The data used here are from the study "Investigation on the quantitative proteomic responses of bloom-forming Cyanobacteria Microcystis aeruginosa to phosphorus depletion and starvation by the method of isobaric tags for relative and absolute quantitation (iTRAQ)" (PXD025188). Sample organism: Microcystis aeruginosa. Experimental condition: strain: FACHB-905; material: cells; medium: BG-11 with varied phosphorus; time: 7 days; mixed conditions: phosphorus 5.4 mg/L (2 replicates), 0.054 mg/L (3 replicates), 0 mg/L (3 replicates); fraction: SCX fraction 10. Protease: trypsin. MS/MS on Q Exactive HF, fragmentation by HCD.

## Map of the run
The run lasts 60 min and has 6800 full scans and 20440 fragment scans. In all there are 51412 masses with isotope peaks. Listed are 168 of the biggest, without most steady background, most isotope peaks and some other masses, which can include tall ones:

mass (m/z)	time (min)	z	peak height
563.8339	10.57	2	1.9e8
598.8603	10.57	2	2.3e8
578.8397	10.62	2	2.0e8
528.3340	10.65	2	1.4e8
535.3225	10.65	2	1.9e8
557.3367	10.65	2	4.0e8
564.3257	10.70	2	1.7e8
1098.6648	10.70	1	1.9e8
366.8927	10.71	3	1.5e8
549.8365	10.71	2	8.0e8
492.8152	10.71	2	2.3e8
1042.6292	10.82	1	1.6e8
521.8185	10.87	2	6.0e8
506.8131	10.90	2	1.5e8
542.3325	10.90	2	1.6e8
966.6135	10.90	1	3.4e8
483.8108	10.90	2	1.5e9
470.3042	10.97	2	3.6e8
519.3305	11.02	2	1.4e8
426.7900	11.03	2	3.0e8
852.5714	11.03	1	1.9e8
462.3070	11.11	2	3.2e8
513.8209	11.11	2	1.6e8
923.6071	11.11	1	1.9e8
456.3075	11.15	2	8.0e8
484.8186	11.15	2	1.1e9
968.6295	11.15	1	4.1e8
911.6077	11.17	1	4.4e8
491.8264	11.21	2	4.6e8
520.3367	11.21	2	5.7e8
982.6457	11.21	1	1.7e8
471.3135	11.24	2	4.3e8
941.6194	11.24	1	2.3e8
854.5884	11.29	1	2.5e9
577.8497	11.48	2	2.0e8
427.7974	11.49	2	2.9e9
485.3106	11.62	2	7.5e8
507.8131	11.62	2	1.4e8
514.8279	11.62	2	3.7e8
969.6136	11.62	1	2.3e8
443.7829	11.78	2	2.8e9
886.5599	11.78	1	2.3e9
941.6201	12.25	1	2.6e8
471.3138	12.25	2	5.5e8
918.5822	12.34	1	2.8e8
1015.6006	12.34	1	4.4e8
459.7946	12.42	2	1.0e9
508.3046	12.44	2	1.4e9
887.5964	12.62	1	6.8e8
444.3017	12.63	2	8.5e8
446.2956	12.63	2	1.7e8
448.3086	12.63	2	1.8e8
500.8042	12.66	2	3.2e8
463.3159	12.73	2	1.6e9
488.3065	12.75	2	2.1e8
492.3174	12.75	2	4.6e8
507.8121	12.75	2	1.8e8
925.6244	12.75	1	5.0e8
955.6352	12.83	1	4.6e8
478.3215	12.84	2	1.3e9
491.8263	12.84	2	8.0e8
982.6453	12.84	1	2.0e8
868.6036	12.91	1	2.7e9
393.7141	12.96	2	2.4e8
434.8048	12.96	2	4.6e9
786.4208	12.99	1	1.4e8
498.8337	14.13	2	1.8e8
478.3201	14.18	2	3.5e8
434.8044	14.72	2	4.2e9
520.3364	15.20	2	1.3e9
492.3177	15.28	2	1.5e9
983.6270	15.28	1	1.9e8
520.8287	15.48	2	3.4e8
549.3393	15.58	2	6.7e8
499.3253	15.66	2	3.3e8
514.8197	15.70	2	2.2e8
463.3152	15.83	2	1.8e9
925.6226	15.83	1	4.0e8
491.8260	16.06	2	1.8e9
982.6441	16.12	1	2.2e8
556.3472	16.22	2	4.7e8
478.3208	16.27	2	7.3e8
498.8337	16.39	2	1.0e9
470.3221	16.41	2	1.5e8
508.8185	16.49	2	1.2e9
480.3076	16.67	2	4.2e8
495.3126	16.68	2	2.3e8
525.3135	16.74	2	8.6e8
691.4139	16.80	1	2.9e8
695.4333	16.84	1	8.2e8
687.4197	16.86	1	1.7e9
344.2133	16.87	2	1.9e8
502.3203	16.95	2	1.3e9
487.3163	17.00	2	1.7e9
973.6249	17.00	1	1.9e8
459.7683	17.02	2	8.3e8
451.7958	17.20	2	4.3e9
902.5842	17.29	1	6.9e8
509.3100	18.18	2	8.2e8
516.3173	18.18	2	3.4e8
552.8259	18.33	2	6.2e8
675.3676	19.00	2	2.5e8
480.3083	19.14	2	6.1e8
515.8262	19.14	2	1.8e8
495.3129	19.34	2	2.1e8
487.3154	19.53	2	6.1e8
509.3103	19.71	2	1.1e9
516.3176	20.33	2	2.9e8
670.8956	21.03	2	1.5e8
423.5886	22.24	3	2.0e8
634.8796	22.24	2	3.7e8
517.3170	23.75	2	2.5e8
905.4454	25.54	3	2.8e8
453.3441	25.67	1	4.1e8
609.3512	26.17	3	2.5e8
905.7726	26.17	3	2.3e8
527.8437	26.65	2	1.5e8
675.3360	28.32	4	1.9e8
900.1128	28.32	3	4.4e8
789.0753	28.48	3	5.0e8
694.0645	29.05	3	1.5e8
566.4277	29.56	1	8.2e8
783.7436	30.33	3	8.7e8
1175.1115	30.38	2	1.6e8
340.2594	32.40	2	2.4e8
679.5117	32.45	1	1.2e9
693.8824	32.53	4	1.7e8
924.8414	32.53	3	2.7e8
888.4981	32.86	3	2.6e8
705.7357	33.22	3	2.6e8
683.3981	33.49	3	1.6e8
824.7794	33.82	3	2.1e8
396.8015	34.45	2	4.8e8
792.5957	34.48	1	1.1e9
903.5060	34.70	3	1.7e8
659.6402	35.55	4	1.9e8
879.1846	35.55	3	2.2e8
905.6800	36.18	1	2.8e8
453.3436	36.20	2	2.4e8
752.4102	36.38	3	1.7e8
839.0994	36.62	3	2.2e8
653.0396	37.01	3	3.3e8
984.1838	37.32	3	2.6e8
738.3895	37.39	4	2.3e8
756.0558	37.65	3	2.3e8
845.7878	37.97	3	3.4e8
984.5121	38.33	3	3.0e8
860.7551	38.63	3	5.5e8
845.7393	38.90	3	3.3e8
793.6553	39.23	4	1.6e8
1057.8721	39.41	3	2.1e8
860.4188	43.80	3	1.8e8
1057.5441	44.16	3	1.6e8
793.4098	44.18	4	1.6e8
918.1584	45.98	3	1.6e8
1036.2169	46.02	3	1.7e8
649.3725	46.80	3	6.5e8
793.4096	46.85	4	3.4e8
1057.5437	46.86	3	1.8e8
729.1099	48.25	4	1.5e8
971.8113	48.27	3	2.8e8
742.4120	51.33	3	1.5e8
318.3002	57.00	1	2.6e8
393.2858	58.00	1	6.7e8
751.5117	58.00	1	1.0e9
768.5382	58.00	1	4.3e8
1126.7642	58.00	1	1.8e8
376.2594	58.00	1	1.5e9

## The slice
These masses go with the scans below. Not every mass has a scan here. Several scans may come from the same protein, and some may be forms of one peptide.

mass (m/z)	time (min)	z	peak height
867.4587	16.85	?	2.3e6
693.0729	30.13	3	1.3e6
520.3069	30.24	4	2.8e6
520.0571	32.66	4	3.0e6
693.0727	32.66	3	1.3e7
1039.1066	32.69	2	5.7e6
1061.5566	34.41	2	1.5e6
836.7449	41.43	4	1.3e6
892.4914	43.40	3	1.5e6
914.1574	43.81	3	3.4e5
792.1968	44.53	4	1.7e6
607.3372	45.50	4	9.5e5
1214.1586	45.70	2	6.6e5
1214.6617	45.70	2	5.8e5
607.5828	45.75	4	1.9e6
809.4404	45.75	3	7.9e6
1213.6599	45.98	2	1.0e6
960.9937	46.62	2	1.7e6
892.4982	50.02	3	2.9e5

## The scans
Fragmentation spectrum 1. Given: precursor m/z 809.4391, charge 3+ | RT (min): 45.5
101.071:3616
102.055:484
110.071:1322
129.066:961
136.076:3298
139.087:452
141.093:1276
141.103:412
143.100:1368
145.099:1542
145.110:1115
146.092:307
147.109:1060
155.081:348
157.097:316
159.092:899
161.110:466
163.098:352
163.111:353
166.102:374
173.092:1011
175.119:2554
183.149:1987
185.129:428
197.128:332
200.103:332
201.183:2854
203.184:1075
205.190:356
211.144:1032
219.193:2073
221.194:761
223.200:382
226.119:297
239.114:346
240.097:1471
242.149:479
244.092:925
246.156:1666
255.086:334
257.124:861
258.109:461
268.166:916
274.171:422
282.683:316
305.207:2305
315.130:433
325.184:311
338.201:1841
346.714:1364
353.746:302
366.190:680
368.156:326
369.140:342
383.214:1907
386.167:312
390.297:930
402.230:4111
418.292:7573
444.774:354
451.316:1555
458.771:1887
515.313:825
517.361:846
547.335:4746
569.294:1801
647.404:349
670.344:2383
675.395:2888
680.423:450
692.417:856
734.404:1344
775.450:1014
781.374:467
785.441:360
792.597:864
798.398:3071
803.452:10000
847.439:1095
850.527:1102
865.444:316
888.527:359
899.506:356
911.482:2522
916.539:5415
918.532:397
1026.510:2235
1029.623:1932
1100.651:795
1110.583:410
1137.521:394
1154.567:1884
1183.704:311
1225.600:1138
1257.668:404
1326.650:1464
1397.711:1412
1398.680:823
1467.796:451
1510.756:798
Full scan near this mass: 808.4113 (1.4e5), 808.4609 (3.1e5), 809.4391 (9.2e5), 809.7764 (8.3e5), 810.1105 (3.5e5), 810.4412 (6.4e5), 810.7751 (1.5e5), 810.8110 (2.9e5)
Fragment annotation:
175.119  y1 +R
246.156  y2 +A
383.214  y3 +H
569.294  y4 +W
670.344  y5 +T
798.398  y6 +Q
911.482  y7 +I
1026.510  y8 +D
1154.567  y9 +Q
1225.600  y10 +A
1326.650  y11 +T
1510.756  y13 +LA
418.292  b1 +(itraq8)-L
547.335  b2 +E
675.395  b3 +Q
803.452  b4 +Q
916.539  b5 +I
1029.623  b6 +L
1100.651  b7 +A
366.190  y3-NH3
781.374  y6-NH3
785.441  b4-H2O
899.506  b5-NH3
1183.704  b8-H2O
390.297  a1
647.404  a3
155.081  AT-H2O internal
173.092  AT internal
185.129  LA internal
200.103  AQ internal
240.097  EQ-H2O internal
242.149  QI internal
244.092  QD internal
257.124  QQ internal
258.109  EQ internal
315.130  AQD internal
368.156  EQQ-H2O internal
386.167  EQQ internal
101.071  immonium Q
102.055  immonium E
110.071  immonium H
159.092  immonium W
Plausible peptides:
  (itraq8)-LEQQILATAQDIQTWHAR - secure, 99%
From: TIGR04376 family protein (MAE_28220, B0JJK2)

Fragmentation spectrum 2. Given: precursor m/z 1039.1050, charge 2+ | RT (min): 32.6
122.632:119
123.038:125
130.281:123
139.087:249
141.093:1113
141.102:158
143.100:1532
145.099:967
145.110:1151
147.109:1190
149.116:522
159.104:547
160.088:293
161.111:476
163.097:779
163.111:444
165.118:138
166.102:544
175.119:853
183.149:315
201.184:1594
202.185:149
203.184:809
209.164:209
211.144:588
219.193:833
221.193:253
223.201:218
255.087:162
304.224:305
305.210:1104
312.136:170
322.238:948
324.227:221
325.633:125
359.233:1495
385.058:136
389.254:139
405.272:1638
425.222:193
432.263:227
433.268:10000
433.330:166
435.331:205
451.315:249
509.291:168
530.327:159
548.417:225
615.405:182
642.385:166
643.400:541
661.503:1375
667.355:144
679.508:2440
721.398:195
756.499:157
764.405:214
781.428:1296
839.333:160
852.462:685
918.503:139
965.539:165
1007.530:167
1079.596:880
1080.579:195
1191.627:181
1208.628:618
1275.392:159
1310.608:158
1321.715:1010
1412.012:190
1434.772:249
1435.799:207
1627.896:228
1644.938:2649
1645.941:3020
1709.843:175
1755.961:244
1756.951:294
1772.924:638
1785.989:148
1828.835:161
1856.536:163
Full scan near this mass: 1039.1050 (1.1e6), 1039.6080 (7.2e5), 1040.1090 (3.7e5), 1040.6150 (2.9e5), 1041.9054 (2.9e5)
Fragment annotation:
175.119  y1 +R
389.254  y3 +TL
781.428  y7
852.462  y8 +A
965.539  y9 +L
1079.596  y10 +N
1208.628  y11 +E
1321.715  y12 +L
1644.938  y15 +PII
433.268  b1 +(itraq8)-Q
530.327  b2 +P
643.400  b3 +I
756.499  b4 +I
509.291  y4-NH3
667.355  y6-NH3
764.405  y7-NH3
1191.627  y11-NH3
1627.896  y15-NH3
405.272  a1
615.405  a3
183.149  PI-CO internal
211.144  PI internal
324.227  PII internal
305.210  cleaved tag
1645.941  y15 iso1
Plausible peptides:
  (itraq8)-QPIILENLAPGTHTLR - secure, 99%
From: FHA domain containing protein (MAE_47550, B0JUX9)

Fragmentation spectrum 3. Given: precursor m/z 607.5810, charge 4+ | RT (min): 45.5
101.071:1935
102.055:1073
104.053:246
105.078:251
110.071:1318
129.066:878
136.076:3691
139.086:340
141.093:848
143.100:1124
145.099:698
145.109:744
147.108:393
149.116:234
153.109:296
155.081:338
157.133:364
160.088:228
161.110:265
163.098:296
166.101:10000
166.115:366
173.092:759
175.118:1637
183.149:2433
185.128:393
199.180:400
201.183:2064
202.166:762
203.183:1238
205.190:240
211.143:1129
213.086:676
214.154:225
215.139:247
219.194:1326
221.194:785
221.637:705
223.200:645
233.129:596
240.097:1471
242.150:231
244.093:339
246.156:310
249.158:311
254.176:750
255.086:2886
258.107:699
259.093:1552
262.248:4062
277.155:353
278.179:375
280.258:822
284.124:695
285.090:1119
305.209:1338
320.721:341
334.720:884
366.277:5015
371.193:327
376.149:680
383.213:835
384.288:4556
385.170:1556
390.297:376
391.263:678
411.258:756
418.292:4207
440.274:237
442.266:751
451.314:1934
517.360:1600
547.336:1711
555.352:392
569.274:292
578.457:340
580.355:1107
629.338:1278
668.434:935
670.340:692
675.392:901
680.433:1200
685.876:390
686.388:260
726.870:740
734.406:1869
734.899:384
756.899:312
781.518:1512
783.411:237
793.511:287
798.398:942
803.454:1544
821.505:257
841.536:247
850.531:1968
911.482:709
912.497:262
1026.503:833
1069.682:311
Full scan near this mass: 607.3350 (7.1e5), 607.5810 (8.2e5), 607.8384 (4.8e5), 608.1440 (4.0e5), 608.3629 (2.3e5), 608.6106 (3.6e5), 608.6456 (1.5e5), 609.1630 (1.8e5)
Fragment annotation:
175.118  y1 +R
246.156  y2 +A
383.213  y3 +H
670.340  y5 +TW
798.398  y6 +Q
911.482  y7 +I
1026.503  y8 +D
418.292  b1 +(itraq8)-L
547.336  b2 +E
675.392  b3 +Q
803.454  b4 +Q
569.274  y9-NH3²⁺
390.297  a1
101.071  immonium Q
102.055  immonium E
110.071  immonium H
305.209  cleaved tag
Plausible peptides:
  (itraq8)-LEQQILATAQDIQTWHAR via the M+1 peak - probable, 95%
From: TIGR04376 family protein (MAE_28220, B0JJK2)

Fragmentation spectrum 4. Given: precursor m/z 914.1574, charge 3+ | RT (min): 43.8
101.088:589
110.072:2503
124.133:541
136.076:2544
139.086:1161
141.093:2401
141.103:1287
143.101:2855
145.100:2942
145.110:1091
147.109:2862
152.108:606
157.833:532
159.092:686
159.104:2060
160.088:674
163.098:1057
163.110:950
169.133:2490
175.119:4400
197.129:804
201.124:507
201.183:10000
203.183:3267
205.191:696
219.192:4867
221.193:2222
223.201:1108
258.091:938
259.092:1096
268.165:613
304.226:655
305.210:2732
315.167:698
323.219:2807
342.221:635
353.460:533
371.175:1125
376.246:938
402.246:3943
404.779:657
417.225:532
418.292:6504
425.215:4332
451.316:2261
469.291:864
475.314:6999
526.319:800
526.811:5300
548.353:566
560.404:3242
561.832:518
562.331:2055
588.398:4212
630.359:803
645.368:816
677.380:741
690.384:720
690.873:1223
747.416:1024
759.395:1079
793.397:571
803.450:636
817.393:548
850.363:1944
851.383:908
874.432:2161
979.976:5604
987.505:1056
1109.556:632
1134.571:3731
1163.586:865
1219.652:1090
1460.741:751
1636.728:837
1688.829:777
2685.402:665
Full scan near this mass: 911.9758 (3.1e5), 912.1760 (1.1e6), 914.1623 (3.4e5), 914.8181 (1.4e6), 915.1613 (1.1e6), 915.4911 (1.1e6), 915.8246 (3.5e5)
Fragment annotation:
175.119  y1 +R
402.246  y4 +AVG
630.359  y6 +ID
759.395  y7 +E
874.432  y8 +D
987.505  y9 +I
1134.571  y10 +F
376.246  b1 +(itraq8)-A
404.779  b2²⁺ +K(itraq8)
469.291  b3²⁺ +E
526.811  b4²⁺ +N(deam)
562.331  b5²⁺ +A
690.873  b7²⁺ +PC(cam)
747.416  b8²⁺ +L
371.175  PC(cam)L internal
677.380  K(itraq8)EN(deam) internal
305.210  cleaved tag
Plausible peptides:
  (itraq8)-AK(itraq8)EN(deam)APC(cam)LIFIDEIDAVGR - secure, 98%
From: ATP-dependent zinc metalloprotease FtsH (ftsH, B0JX73)

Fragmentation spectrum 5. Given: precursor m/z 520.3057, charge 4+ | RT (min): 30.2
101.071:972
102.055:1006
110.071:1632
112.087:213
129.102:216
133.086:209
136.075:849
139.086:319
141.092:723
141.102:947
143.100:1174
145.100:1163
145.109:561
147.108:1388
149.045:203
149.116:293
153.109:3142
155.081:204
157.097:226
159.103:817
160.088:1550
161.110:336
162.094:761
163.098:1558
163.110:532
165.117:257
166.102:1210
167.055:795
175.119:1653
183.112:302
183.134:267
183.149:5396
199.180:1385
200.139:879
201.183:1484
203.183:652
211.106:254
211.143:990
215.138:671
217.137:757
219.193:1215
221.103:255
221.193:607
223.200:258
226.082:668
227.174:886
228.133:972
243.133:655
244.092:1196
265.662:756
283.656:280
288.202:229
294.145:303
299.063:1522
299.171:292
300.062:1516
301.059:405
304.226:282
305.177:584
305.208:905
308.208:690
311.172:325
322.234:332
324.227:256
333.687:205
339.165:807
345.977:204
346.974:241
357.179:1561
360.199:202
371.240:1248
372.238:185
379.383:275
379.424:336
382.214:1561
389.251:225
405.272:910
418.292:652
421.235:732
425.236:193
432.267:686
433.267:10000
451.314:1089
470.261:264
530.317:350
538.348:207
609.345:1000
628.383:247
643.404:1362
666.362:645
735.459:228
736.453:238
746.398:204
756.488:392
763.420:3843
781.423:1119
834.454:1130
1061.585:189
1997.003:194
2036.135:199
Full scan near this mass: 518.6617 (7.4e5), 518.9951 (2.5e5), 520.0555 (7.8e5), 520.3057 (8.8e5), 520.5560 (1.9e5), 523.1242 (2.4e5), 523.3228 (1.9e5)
Fragment annotation:
175.119  y1 +R
288.202  y2 +L
389.251  y3 +T
781.423  y7
433.267  b1 +(itraq8)-Q
530.317  b2 +P
643.404  b3 +I
756.488  b4 +I
371.240  y3-H2O
609.345  y5-H2O
305.177  y5-H2O²⁺
666.362  y6-H2O
333.687  y6-H2O²⁺
763.420  y7-H2O
382.214  y7-H2O²⁺
834.454  y8-H2O
1061.585  y10-H2O
405.272  a1
299.171  NLA internal
324.227  PII internal
470.261  ILEN internal
101.071  immonium Q
102.055  immonium E
110.071  immonium H
112.087  immonium R-NH3
305.208  cleaved tag
Plausible peptides:
  (itraq8)-QPIILENLAPGTHTLR via the M+1 peak - probable, 95%
From: FHA domain containing protein (MAE_47550, B0JUX9)

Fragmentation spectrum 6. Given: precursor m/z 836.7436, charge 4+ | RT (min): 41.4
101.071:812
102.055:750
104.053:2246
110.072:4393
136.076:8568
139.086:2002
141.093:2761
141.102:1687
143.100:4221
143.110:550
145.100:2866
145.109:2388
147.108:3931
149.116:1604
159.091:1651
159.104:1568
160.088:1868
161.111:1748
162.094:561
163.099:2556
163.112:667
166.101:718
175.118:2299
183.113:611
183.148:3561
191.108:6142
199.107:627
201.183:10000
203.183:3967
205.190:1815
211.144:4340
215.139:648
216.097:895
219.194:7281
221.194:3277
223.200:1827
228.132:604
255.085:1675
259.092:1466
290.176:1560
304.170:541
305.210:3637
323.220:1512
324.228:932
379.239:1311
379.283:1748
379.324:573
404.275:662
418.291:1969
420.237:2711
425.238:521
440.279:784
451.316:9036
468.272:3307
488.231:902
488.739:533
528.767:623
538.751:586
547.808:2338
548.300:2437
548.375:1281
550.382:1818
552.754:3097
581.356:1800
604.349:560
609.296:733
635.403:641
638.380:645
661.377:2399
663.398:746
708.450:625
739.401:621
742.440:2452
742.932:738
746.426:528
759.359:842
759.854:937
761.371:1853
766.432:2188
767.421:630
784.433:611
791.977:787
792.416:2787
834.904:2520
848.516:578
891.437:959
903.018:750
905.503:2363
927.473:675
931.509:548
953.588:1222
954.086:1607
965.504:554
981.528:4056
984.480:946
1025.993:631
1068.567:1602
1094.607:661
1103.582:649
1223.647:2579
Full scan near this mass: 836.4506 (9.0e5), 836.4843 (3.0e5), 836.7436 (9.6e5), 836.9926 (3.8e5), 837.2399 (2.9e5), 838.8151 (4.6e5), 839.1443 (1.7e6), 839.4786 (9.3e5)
Fragment annotation:
451.316  y1 +K(itraq8)
663.398  y6²⁺
742.440  y8²⁺ +GT
791.977  y9²⁺ +V
848.516  y10²⁺ +L
953.588  y12²⁺ +PL
468.272  b1 +(itraq8)-Y
581.356  b2 +L
638.380  b3 +G
766.432  b4 +Q
981.528  b6 +TN
1094.607  b7 +I
1223.647  b8 +E
440.279  a1
324.228  PLL internal
101.071  immonium Q
102.055  immonium E
136.076  immonium Y
159.091  immonium W
305.210  cleaved tag
954.086  y12²⁺ iso1
Plausible peptides:
  (itraq8)-YLGQTNIEITPLLVGTWQAGK(itraq8)K(itraq8) via the M+1 peak - secure, 99%
From: Aldo/keto reductase (MAE_41420, B0JR95)

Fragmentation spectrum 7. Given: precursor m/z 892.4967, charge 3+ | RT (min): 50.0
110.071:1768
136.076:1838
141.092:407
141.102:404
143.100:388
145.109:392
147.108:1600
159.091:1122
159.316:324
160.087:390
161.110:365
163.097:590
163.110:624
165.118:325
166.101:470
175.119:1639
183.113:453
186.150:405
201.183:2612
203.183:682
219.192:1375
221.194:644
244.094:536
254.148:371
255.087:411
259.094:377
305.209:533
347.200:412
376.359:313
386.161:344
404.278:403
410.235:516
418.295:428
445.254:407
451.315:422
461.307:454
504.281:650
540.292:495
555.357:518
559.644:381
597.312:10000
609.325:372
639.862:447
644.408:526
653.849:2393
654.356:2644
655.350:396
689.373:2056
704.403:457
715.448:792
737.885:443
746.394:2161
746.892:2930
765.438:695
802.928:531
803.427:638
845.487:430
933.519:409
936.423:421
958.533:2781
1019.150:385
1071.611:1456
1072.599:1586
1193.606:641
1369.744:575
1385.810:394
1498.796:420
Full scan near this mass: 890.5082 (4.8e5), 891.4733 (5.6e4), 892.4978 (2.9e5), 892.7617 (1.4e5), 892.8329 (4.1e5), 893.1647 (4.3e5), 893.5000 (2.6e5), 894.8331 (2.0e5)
Fragment annotation:
175.119  y1 +R
347.200  y3 +TA
644.408  y6 +AIL
715.448  y7 +A
958.533  y9 +NE
1071.611  y10 +L
461.307  b1 +(itraq8)-R
504.281  b7²⁺
1193.606  b9 +AD
597.312  b9²⁺
653.849  b10²⁺ +L
689.373  b11²⁺ +A
746.394  b12²⁺ +N
802.928  b13²⁺ +L
555.357  y5-H2O
845.487  b5-H2O
933.519  b6-NH3
737.885  b12-NH3²⁺
244.094  NE internal
305.209  cleaved tag
654.356  b10²⁺ iso1
746.892  b12²⁺ iso1
803.427  b13²⁺ iso1
Plausible peptides:
  (itraq8)-RTPGFSGADLANLLNEAAILTAR - secure, 99%
From: ATP-dependent zinc metalloprotease FtsH (ftsH, B0JX73)

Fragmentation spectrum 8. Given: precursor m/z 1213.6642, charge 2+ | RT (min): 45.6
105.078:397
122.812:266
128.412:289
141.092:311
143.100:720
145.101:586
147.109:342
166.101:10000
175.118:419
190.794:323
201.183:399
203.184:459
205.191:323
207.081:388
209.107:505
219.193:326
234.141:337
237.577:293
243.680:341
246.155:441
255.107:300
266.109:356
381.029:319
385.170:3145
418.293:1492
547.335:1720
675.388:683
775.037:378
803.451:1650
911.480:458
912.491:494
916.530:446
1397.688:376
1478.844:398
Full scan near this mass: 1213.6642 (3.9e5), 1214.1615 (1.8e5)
The same neutral mass as scan 1, at another charge and at about the same time. Recurring here: that scan's b1, b2, b3, b4, b5, y1, y2 and y7.
Fragment annotation:
175.118  y1 +R
246.155  y2 +A
911.480  y7
1397.688  y12
418.293  b1 +(itraq8)-L
547.335  b2 +E
675.388  b3 +Q
803.451  b4 +Q
916.530  b5 +I
Plausible peptides:
  (itraq8)-LEQQILATAQDIQTWHAR - secure, 99%
From: TIGR04376 family protein (MAE_28220, B0JJK2)

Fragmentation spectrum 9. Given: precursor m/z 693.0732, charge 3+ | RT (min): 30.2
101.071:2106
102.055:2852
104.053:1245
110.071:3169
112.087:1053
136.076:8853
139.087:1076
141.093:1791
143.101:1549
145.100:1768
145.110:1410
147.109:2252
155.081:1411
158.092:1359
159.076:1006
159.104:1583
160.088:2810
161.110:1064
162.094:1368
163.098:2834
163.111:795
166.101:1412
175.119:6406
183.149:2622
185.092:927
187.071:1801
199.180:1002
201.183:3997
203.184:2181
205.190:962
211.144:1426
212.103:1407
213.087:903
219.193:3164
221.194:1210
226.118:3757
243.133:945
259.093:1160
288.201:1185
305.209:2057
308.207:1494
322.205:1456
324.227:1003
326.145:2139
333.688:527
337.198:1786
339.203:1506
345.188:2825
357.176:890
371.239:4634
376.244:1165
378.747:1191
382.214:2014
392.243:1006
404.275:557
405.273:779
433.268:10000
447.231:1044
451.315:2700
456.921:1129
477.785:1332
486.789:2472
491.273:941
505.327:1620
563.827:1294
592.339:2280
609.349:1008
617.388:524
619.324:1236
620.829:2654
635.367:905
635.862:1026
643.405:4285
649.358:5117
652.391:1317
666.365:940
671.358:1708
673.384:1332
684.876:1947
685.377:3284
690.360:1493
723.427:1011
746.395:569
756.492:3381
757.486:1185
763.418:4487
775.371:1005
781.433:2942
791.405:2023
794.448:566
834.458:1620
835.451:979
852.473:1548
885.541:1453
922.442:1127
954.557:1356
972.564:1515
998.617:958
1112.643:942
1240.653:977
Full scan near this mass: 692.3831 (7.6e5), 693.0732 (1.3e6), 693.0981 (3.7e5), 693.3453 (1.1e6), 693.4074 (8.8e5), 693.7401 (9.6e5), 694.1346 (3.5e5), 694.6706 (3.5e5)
The same neutral mass as scan 2, at another charge, but 2 min earlier. Shared peaks include scan 2's b1, b3, b4, y1, y7 and y8.
Fragment annotation:
175.119  y1 +R
288.201  y2 +L
781.433  y7
852.473  y8 +A
433.268  b1 +(itraq8)-Q
643.405  b3 +PI
756.492  b4 +I
998.617  b6 +LE
1112.643  b7 +N
158.092  y1-NH3
371.239  y3-H2O
609.349  y5-H2O
666.365  y6-H2O
333.688  y6-H2O²⁺
763.418  y7-H2O
382.214  y7-H2O²⁺
834.458  y8-H2O
835.451  y8-NH3
405.273  a1
226.118  APG internal
324.227  PII internal
339.203  LAPG internal
357.176  LEN internal
101.071  immonium Q
102.055  immonium E
110.071  immonium H
112.087  immonium R-NH3
Plausible peptides:
  (itraq8)-QPIILENLAPGTHTLR - secure, 99%
From: FHA domain containing protein (MAE_47550, B0JUX9)

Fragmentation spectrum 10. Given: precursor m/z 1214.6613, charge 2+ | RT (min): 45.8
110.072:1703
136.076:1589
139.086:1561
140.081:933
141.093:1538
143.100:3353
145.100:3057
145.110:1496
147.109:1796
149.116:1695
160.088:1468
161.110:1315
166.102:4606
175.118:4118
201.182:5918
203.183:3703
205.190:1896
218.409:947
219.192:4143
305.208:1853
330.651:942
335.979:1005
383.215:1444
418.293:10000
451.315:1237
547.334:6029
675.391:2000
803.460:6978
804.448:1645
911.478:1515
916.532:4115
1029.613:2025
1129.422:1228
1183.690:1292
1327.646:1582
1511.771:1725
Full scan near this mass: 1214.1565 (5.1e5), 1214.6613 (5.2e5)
Fragment annotation:
175.118  y1 +R
383.215  y3 +HA
911.478  y7
418.293  b1 +(itraq8)-L
547.334  b2 +E
675.391  b3 +Q
916.532  b5 +QI
1029.613  b6 +L
1183.690  b8-H2O
110.072  immonium H
305.208  cleaved tag
Plausible peptides:
  (itraq8)-LEQQILATAQDIQTWHAR via the M+2 peak - probable, 95%
  (itraq8)-LEQQILATAQ(deam)DIQTWHAR via the M+1 peak - outside chance, 5%
The extra dalton could be deamidation or an isotope peak.
From: TIGR04376 family protein (MAE_28220, B0JJK2)

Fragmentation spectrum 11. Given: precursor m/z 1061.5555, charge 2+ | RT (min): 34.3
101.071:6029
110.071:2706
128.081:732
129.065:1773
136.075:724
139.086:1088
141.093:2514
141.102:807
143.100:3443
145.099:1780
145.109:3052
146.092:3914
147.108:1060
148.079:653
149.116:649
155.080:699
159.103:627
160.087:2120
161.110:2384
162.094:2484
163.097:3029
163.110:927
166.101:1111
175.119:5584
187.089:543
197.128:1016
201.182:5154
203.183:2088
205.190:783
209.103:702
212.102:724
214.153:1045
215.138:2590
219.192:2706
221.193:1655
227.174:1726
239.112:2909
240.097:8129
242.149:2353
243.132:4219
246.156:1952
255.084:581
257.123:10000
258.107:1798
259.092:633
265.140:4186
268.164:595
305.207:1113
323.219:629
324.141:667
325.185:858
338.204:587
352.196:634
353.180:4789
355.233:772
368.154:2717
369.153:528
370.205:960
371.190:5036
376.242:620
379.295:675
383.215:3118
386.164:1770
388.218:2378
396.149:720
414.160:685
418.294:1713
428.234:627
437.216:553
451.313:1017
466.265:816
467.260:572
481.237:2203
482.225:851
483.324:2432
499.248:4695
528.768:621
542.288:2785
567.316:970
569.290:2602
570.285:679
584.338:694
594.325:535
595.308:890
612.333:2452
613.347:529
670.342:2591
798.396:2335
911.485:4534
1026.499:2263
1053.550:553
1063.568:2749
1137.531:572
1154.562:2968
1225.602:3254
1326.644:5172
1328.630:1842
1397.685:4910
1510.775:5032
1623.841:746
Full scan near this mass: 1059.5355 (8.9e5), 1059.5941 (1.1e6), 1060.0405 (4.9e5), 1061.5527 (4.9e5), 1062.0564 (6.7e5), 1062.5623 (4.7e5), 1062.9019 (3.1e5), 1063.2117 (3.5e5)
Against scan 1, this peptide measures about 304.20 Da lighter. Shared peaks include scan 1's y5, y6, y7, y8, y9, y10, y11 and y13. Moved by the same mass: scan 1's b2 to 243.132, b3 to 371.190, b4 to 499.248, b5 to 612.333.
Fragment annotation:
175.119  y1 +R
246.156  y2 +A
383.215  y3 +H
569.290  y4 +W
670.342  y5 +T
798.396  y6 +Q
911.485  y7 +I
1026.499  y8 +D
1154.562  y9 +Q
1225.602  y10 +A
1326.644  y11 +T
1397.685  y12 +A
1510.775  y13 +L
1623.841  y14 +I
243.132  b2 +LE
371.190  b3 +Q
499.248  b4 +Q
612.333  b5 +I
1137.531  y9-NH3
353.180  b3-H2O
481.237  b4-H2O
482.225  b4-NH3
594.325  b5-H2O
595.308  b5-NH3
215.138  a2
584.338  a5
355.233  QIL internal
368.154  EQQ-H2O internal
370.205  QQI internal
386.164  EQQ internal
101.071  immonium Q
110.071  immonium H
Plausible peptides:
  LEQQILATAQDIQTWHAR - secure, 99%
From: TIGR04376 family protein (MAE_28220, B0JJK2)

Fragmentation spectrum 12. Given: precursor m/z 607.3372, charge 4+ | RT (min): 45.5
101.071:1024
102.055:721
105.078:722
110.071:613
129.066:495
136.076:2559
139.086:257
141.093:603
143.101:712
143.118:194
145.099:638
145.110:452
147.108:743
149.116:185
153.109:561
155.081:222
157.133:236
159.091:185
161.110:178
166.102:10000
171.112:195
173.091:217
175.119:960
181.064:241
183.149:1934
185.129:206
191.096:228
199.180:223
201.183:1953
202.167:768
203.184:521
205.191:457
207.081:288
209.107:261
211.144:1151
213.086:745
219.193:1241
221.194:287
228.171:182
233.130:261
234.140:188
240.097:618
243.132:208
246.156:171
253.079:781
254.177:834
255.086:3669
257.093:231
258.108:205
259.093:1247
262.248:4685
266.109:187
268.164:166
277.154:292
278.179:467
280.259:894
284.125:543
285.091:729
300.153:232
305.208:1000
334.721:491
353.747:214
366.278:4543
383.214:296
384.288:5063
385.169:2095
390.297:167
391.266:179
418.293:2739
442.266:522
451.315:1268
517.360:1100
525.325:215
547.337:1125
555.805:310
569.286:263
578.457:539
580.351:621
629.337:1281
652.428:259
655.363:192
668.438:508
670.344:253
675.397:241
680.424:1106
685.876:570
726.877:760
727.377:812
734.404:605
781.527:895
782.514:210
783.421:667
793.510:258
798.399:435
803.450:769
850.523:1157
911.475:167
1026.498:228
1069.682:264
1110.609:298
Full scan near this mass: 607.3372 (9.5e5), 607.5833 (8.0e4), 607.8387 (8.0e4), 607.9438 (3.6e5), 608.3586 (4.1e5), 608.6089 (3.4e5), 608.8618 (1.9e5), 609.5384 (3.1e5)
Same neutral mass as scan 8, at another charge and at about the same time. Recurring here: scan 8's b1, b2, b3, b4, y1, y2 and y7.
Fragment annotation:
175.119  y1 +R
246.156  y2 +A
383.214  y3 +H
569.286  y4 +W
670.344  y5 +T
798.399  y6 +Q
911.475  y7 +I
1026.498  y8 +D
418.293  b1 +(itraq8)-L
547.337  b2 +E
675.397  b3 +Q
803.450  b4 +Q
390.297  a1
101.071  immonium Q
102.055  immonium E
110.071  immonium H
159.091  immonium W
Plausible peptides:
  (itraq8)-LEQQILATAQDIQTWHAR - probable, 90%
From: TIGR04376 family protein (MAE_28220, B0JJK2)

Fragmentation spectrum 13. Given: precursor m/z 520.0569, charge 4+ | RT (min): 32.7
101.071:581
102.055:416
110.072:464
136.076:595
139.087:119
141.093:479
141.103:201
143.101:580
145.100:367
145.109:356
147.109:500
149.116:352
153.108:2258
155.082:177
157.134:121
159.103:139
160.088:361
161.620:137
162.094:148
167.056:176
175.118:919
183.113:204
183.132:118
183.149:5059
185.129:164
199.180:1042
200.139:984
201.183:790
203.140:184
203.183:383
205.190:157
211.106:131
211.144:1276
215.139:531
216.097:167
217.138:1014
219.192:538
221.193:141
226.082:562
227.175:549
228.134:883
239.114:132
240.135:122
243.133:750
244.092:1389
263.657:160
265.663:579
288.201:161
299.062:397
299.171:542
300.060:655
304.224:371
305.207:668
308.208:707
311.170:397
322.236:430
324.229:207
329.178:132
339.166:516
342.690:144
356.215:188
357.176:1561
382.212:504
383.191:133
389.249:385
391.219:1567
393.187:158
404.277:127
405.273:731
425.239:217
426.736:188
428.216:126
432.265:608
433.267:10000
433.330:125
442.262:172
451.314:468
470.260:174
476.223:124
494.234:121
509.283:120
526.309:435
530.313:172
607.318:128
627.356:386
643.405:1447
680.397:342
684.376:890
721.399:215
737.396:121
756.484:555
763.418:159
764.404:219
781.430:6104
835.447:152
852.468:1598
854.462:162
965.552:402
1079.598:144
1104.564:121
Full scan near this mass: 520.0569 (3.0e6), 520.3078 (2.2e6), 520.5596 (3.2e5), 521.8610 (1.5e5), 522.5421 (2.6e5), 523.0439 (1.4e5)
Same neutral mass as scan 9, in a different charge state, but 2 min later. Recurring here: scan 9's b1, b3, b4, y1, y2, y7 and y8.
Fragment annotation:
175.118  y1 +R
288.201  y2 +L
389.249  y3 +T
526.309  y4 +H
263.657  y4²⁺
627.356  y5 +T
684.376  y6 +G
342.690  y6²⁺
781.430  y7 +P
391.219  y7²⁺
852.468  y8 +A
426.736  y8²⁺
965.552  y9 +L
1079.598  y10 +N
433.267  b1 +(itraq8)-Q
530.313  b2 +P
643.405  b3 +I
756.484  b4 +I
509.283  y4-NH3
763.418  y7-H2O
764.404  y7-NH3
382.212  y7-H2O²⁺
835.447  y8-NH3
405.273  a1
155.082  PG internal
157.134  LA-CO internal
183.149  PI-CO internal
185.129  LA internal
199.180  II-CO internal
200.139  NL-CO internal
211.144  PI internal
215.139  TL internal
216.097  EN-CO internal
226.082  EN-H2O internal
227.175  II internal
228.134  NL internal
239.114  TH internal
243.133  LE internal
244.092  EN internal
299.171  NLA internal
324.229  PII internal
339.166  LEN-H2O internal
356.215  ILE internal
357.176  LEN internal
393.187  PGTH internal
470.260  ILEN internal
494.234  PGTHT internal
607.318  PGTHTL internal
680.397  PIILEN internal
101.071  immonium Q
102.055  immonium E
110.072  immonium H
Plausible peptides:
  (itraq8)-QPIILENLAPGTHTLR - secure, 99%
From: FHA domain containing protein (MAE_47550, B0JUX9)

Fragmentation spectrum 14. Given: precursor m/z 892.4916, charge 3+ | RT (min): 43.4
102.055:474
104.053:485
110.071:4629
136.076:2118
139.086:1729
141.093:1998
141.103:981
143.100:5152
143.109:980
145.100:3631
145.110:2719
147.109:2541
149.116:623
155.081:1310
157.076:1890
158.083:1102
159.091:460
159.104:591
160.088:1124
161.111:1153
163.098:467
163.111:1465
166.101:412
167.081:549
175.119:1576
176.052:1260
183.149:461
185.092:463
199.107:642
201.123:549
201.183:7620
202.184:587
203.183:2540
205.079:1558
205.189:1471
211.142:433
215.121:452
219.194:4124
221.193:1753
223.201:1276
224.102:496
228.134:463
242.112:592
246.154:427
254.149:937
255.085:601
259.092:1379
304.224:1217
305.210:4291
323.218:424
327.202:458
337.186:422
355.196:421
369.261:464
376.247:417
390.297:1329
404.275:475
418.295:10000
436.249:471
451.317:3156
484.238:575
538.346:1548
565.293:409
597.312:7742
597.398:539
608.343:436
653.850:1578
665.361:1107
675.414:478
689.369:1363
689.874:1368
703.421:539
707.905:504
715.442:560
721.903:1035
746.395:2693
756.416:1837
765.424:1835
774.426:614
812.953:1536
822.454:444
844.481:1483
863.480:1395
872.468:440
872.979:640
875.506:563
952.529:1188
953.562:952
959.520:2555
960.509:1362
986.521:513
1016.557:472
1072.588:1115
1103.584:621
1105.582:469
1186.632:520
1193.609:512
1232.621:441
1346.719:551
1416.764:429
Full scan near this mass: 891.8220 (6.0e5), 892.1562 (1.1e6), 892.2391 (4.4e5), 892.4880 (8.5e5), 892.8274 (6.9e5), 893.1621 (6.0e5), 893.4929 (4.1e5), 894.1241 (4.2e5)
The same precursor as scan 7, but 7 min earlier. The peaks in common include that scan's b9, b9²⁺, b10²⁺, b11²⁺, b12²⁺, y1 and y7.
Fragment annotation:
175.119  y1 +R
246.154  y2 +A
715.442  y7
844.481  y8 +E
863.480  y17²⁺
1193.609  b9
597.312  b9²⁺
653.850  b10²⁺ +L
689.369  b11²⁺ +A
746.395  b12²⁺ +N
1016.557  b17²⁺
102.055  immonium E
305.210  cleaved tag
689.874  b11²⁺ iso1
Plausible peptides:
  (itraq8)-RTPGFSGADLANLLNEAAILTAR - probable, 90%
From: ATP-dependent zinc metalloprotease FtsH (ftsH, B0JX73)

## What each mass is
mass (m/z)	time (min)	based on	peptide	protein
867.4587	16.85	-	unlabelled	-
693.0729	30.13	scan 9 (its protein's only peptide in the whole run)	(itraq8)-QPIILENLAPGTHTLR	FHA domain containing protein (B0JUX9) (rests on one peptide)
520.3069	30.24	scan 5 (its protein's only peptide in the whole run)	(itraq8)-QPIILENLAPGTHTLR via the M+1 peak	FHA domain containing protein (B0JUX9) (rests on one peptide)
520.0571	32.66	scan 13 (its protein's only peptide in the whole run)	(itraq8)-QPIILENLAPGTHTLR	FHA domain containing protein (B0JUX9) (rests on one peptide)
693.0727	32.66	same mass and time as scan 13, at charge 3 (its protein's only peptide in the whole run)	(itraq8)-QPIILENLAPGTHTLR	FHA domain containing protein (B0JUX9) (rests on one peptide)
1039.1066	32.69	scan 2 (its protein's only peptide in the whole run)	(itraq8)-QPIILENLAPGTHTLR	FHA domain containing protein (B0JUX9) (rests on one peptide)
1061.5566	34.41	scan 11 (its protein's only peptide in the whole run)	LEQQILATAQDIQTWHAR	TIGR04376 family protein (B0JJK2) (rests on one peptide)
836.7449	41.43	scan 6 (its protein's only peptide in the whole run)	(itraq8)-YLGQTNIEITPLLVGTWQAGK(itraq8)K(itraq8) via the M+1 peak	Aldo/keto reductase (B0JR95) (rests on one peptide)
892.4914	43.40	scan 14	(itraq8)-RTPGFSGADLANLLNEAAILTAR	ftsH
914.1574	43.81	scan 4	(itraq8)-AK(itraq8)EN(deam)APC(cam)LIFIDEIDAVGR	ftsH
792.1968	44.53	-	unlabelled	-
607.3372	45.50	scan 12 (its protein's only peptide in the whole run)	(itraq8)-LEQQILATAQDIQTWHAR	TIGR04376 family protein (B0JJK2) (rests on one peptide)
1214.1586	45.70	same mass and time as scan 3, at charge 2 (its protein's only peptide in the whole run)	(itraq8)-LEQQILATAQDIQTWHAR via the M+1 peak	TIGR04376 family protein (B0JJK2) (rests on one peptide)
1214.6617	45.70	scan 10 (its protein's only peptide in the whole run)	(itraq8)-LEQQILATAQDIQTWHAR via the M+2 peak	TIGR04376 family protein (B0JJK2) (rests on one peptide)
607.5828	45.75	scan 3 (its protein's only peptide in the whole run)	(itraq8)-LEQQILATAQDIQTWHAR via the M+1 peak	TIGR04376 family protein (B0JJK2) (rests on one peptide)
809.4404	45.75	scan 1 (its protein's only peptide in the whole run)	(itraq8)-LEQQILATAQDIQTWHAR	TIGR04376 family protein (B0JJK2) (rests on one peptide)
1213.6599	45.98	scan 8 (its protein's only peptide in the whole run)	(itraq8)-LEQQILATAQDIQTWHAR	TIGR04376 family protein (B0JJK2) (rests on one peptide)
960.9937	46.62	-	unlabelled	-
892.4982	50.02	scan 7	(itraq8)-RTPGFSGADLANLLNEAAILTAR	ftsH

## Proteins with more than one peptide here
- Scans 4, 7 and 14: 2 peptides of ATP-dependent zinc metalloprotease FtsH (ftsH, B0JX73). These scans cover residues 261-279 and 373-395 of its 628 residues.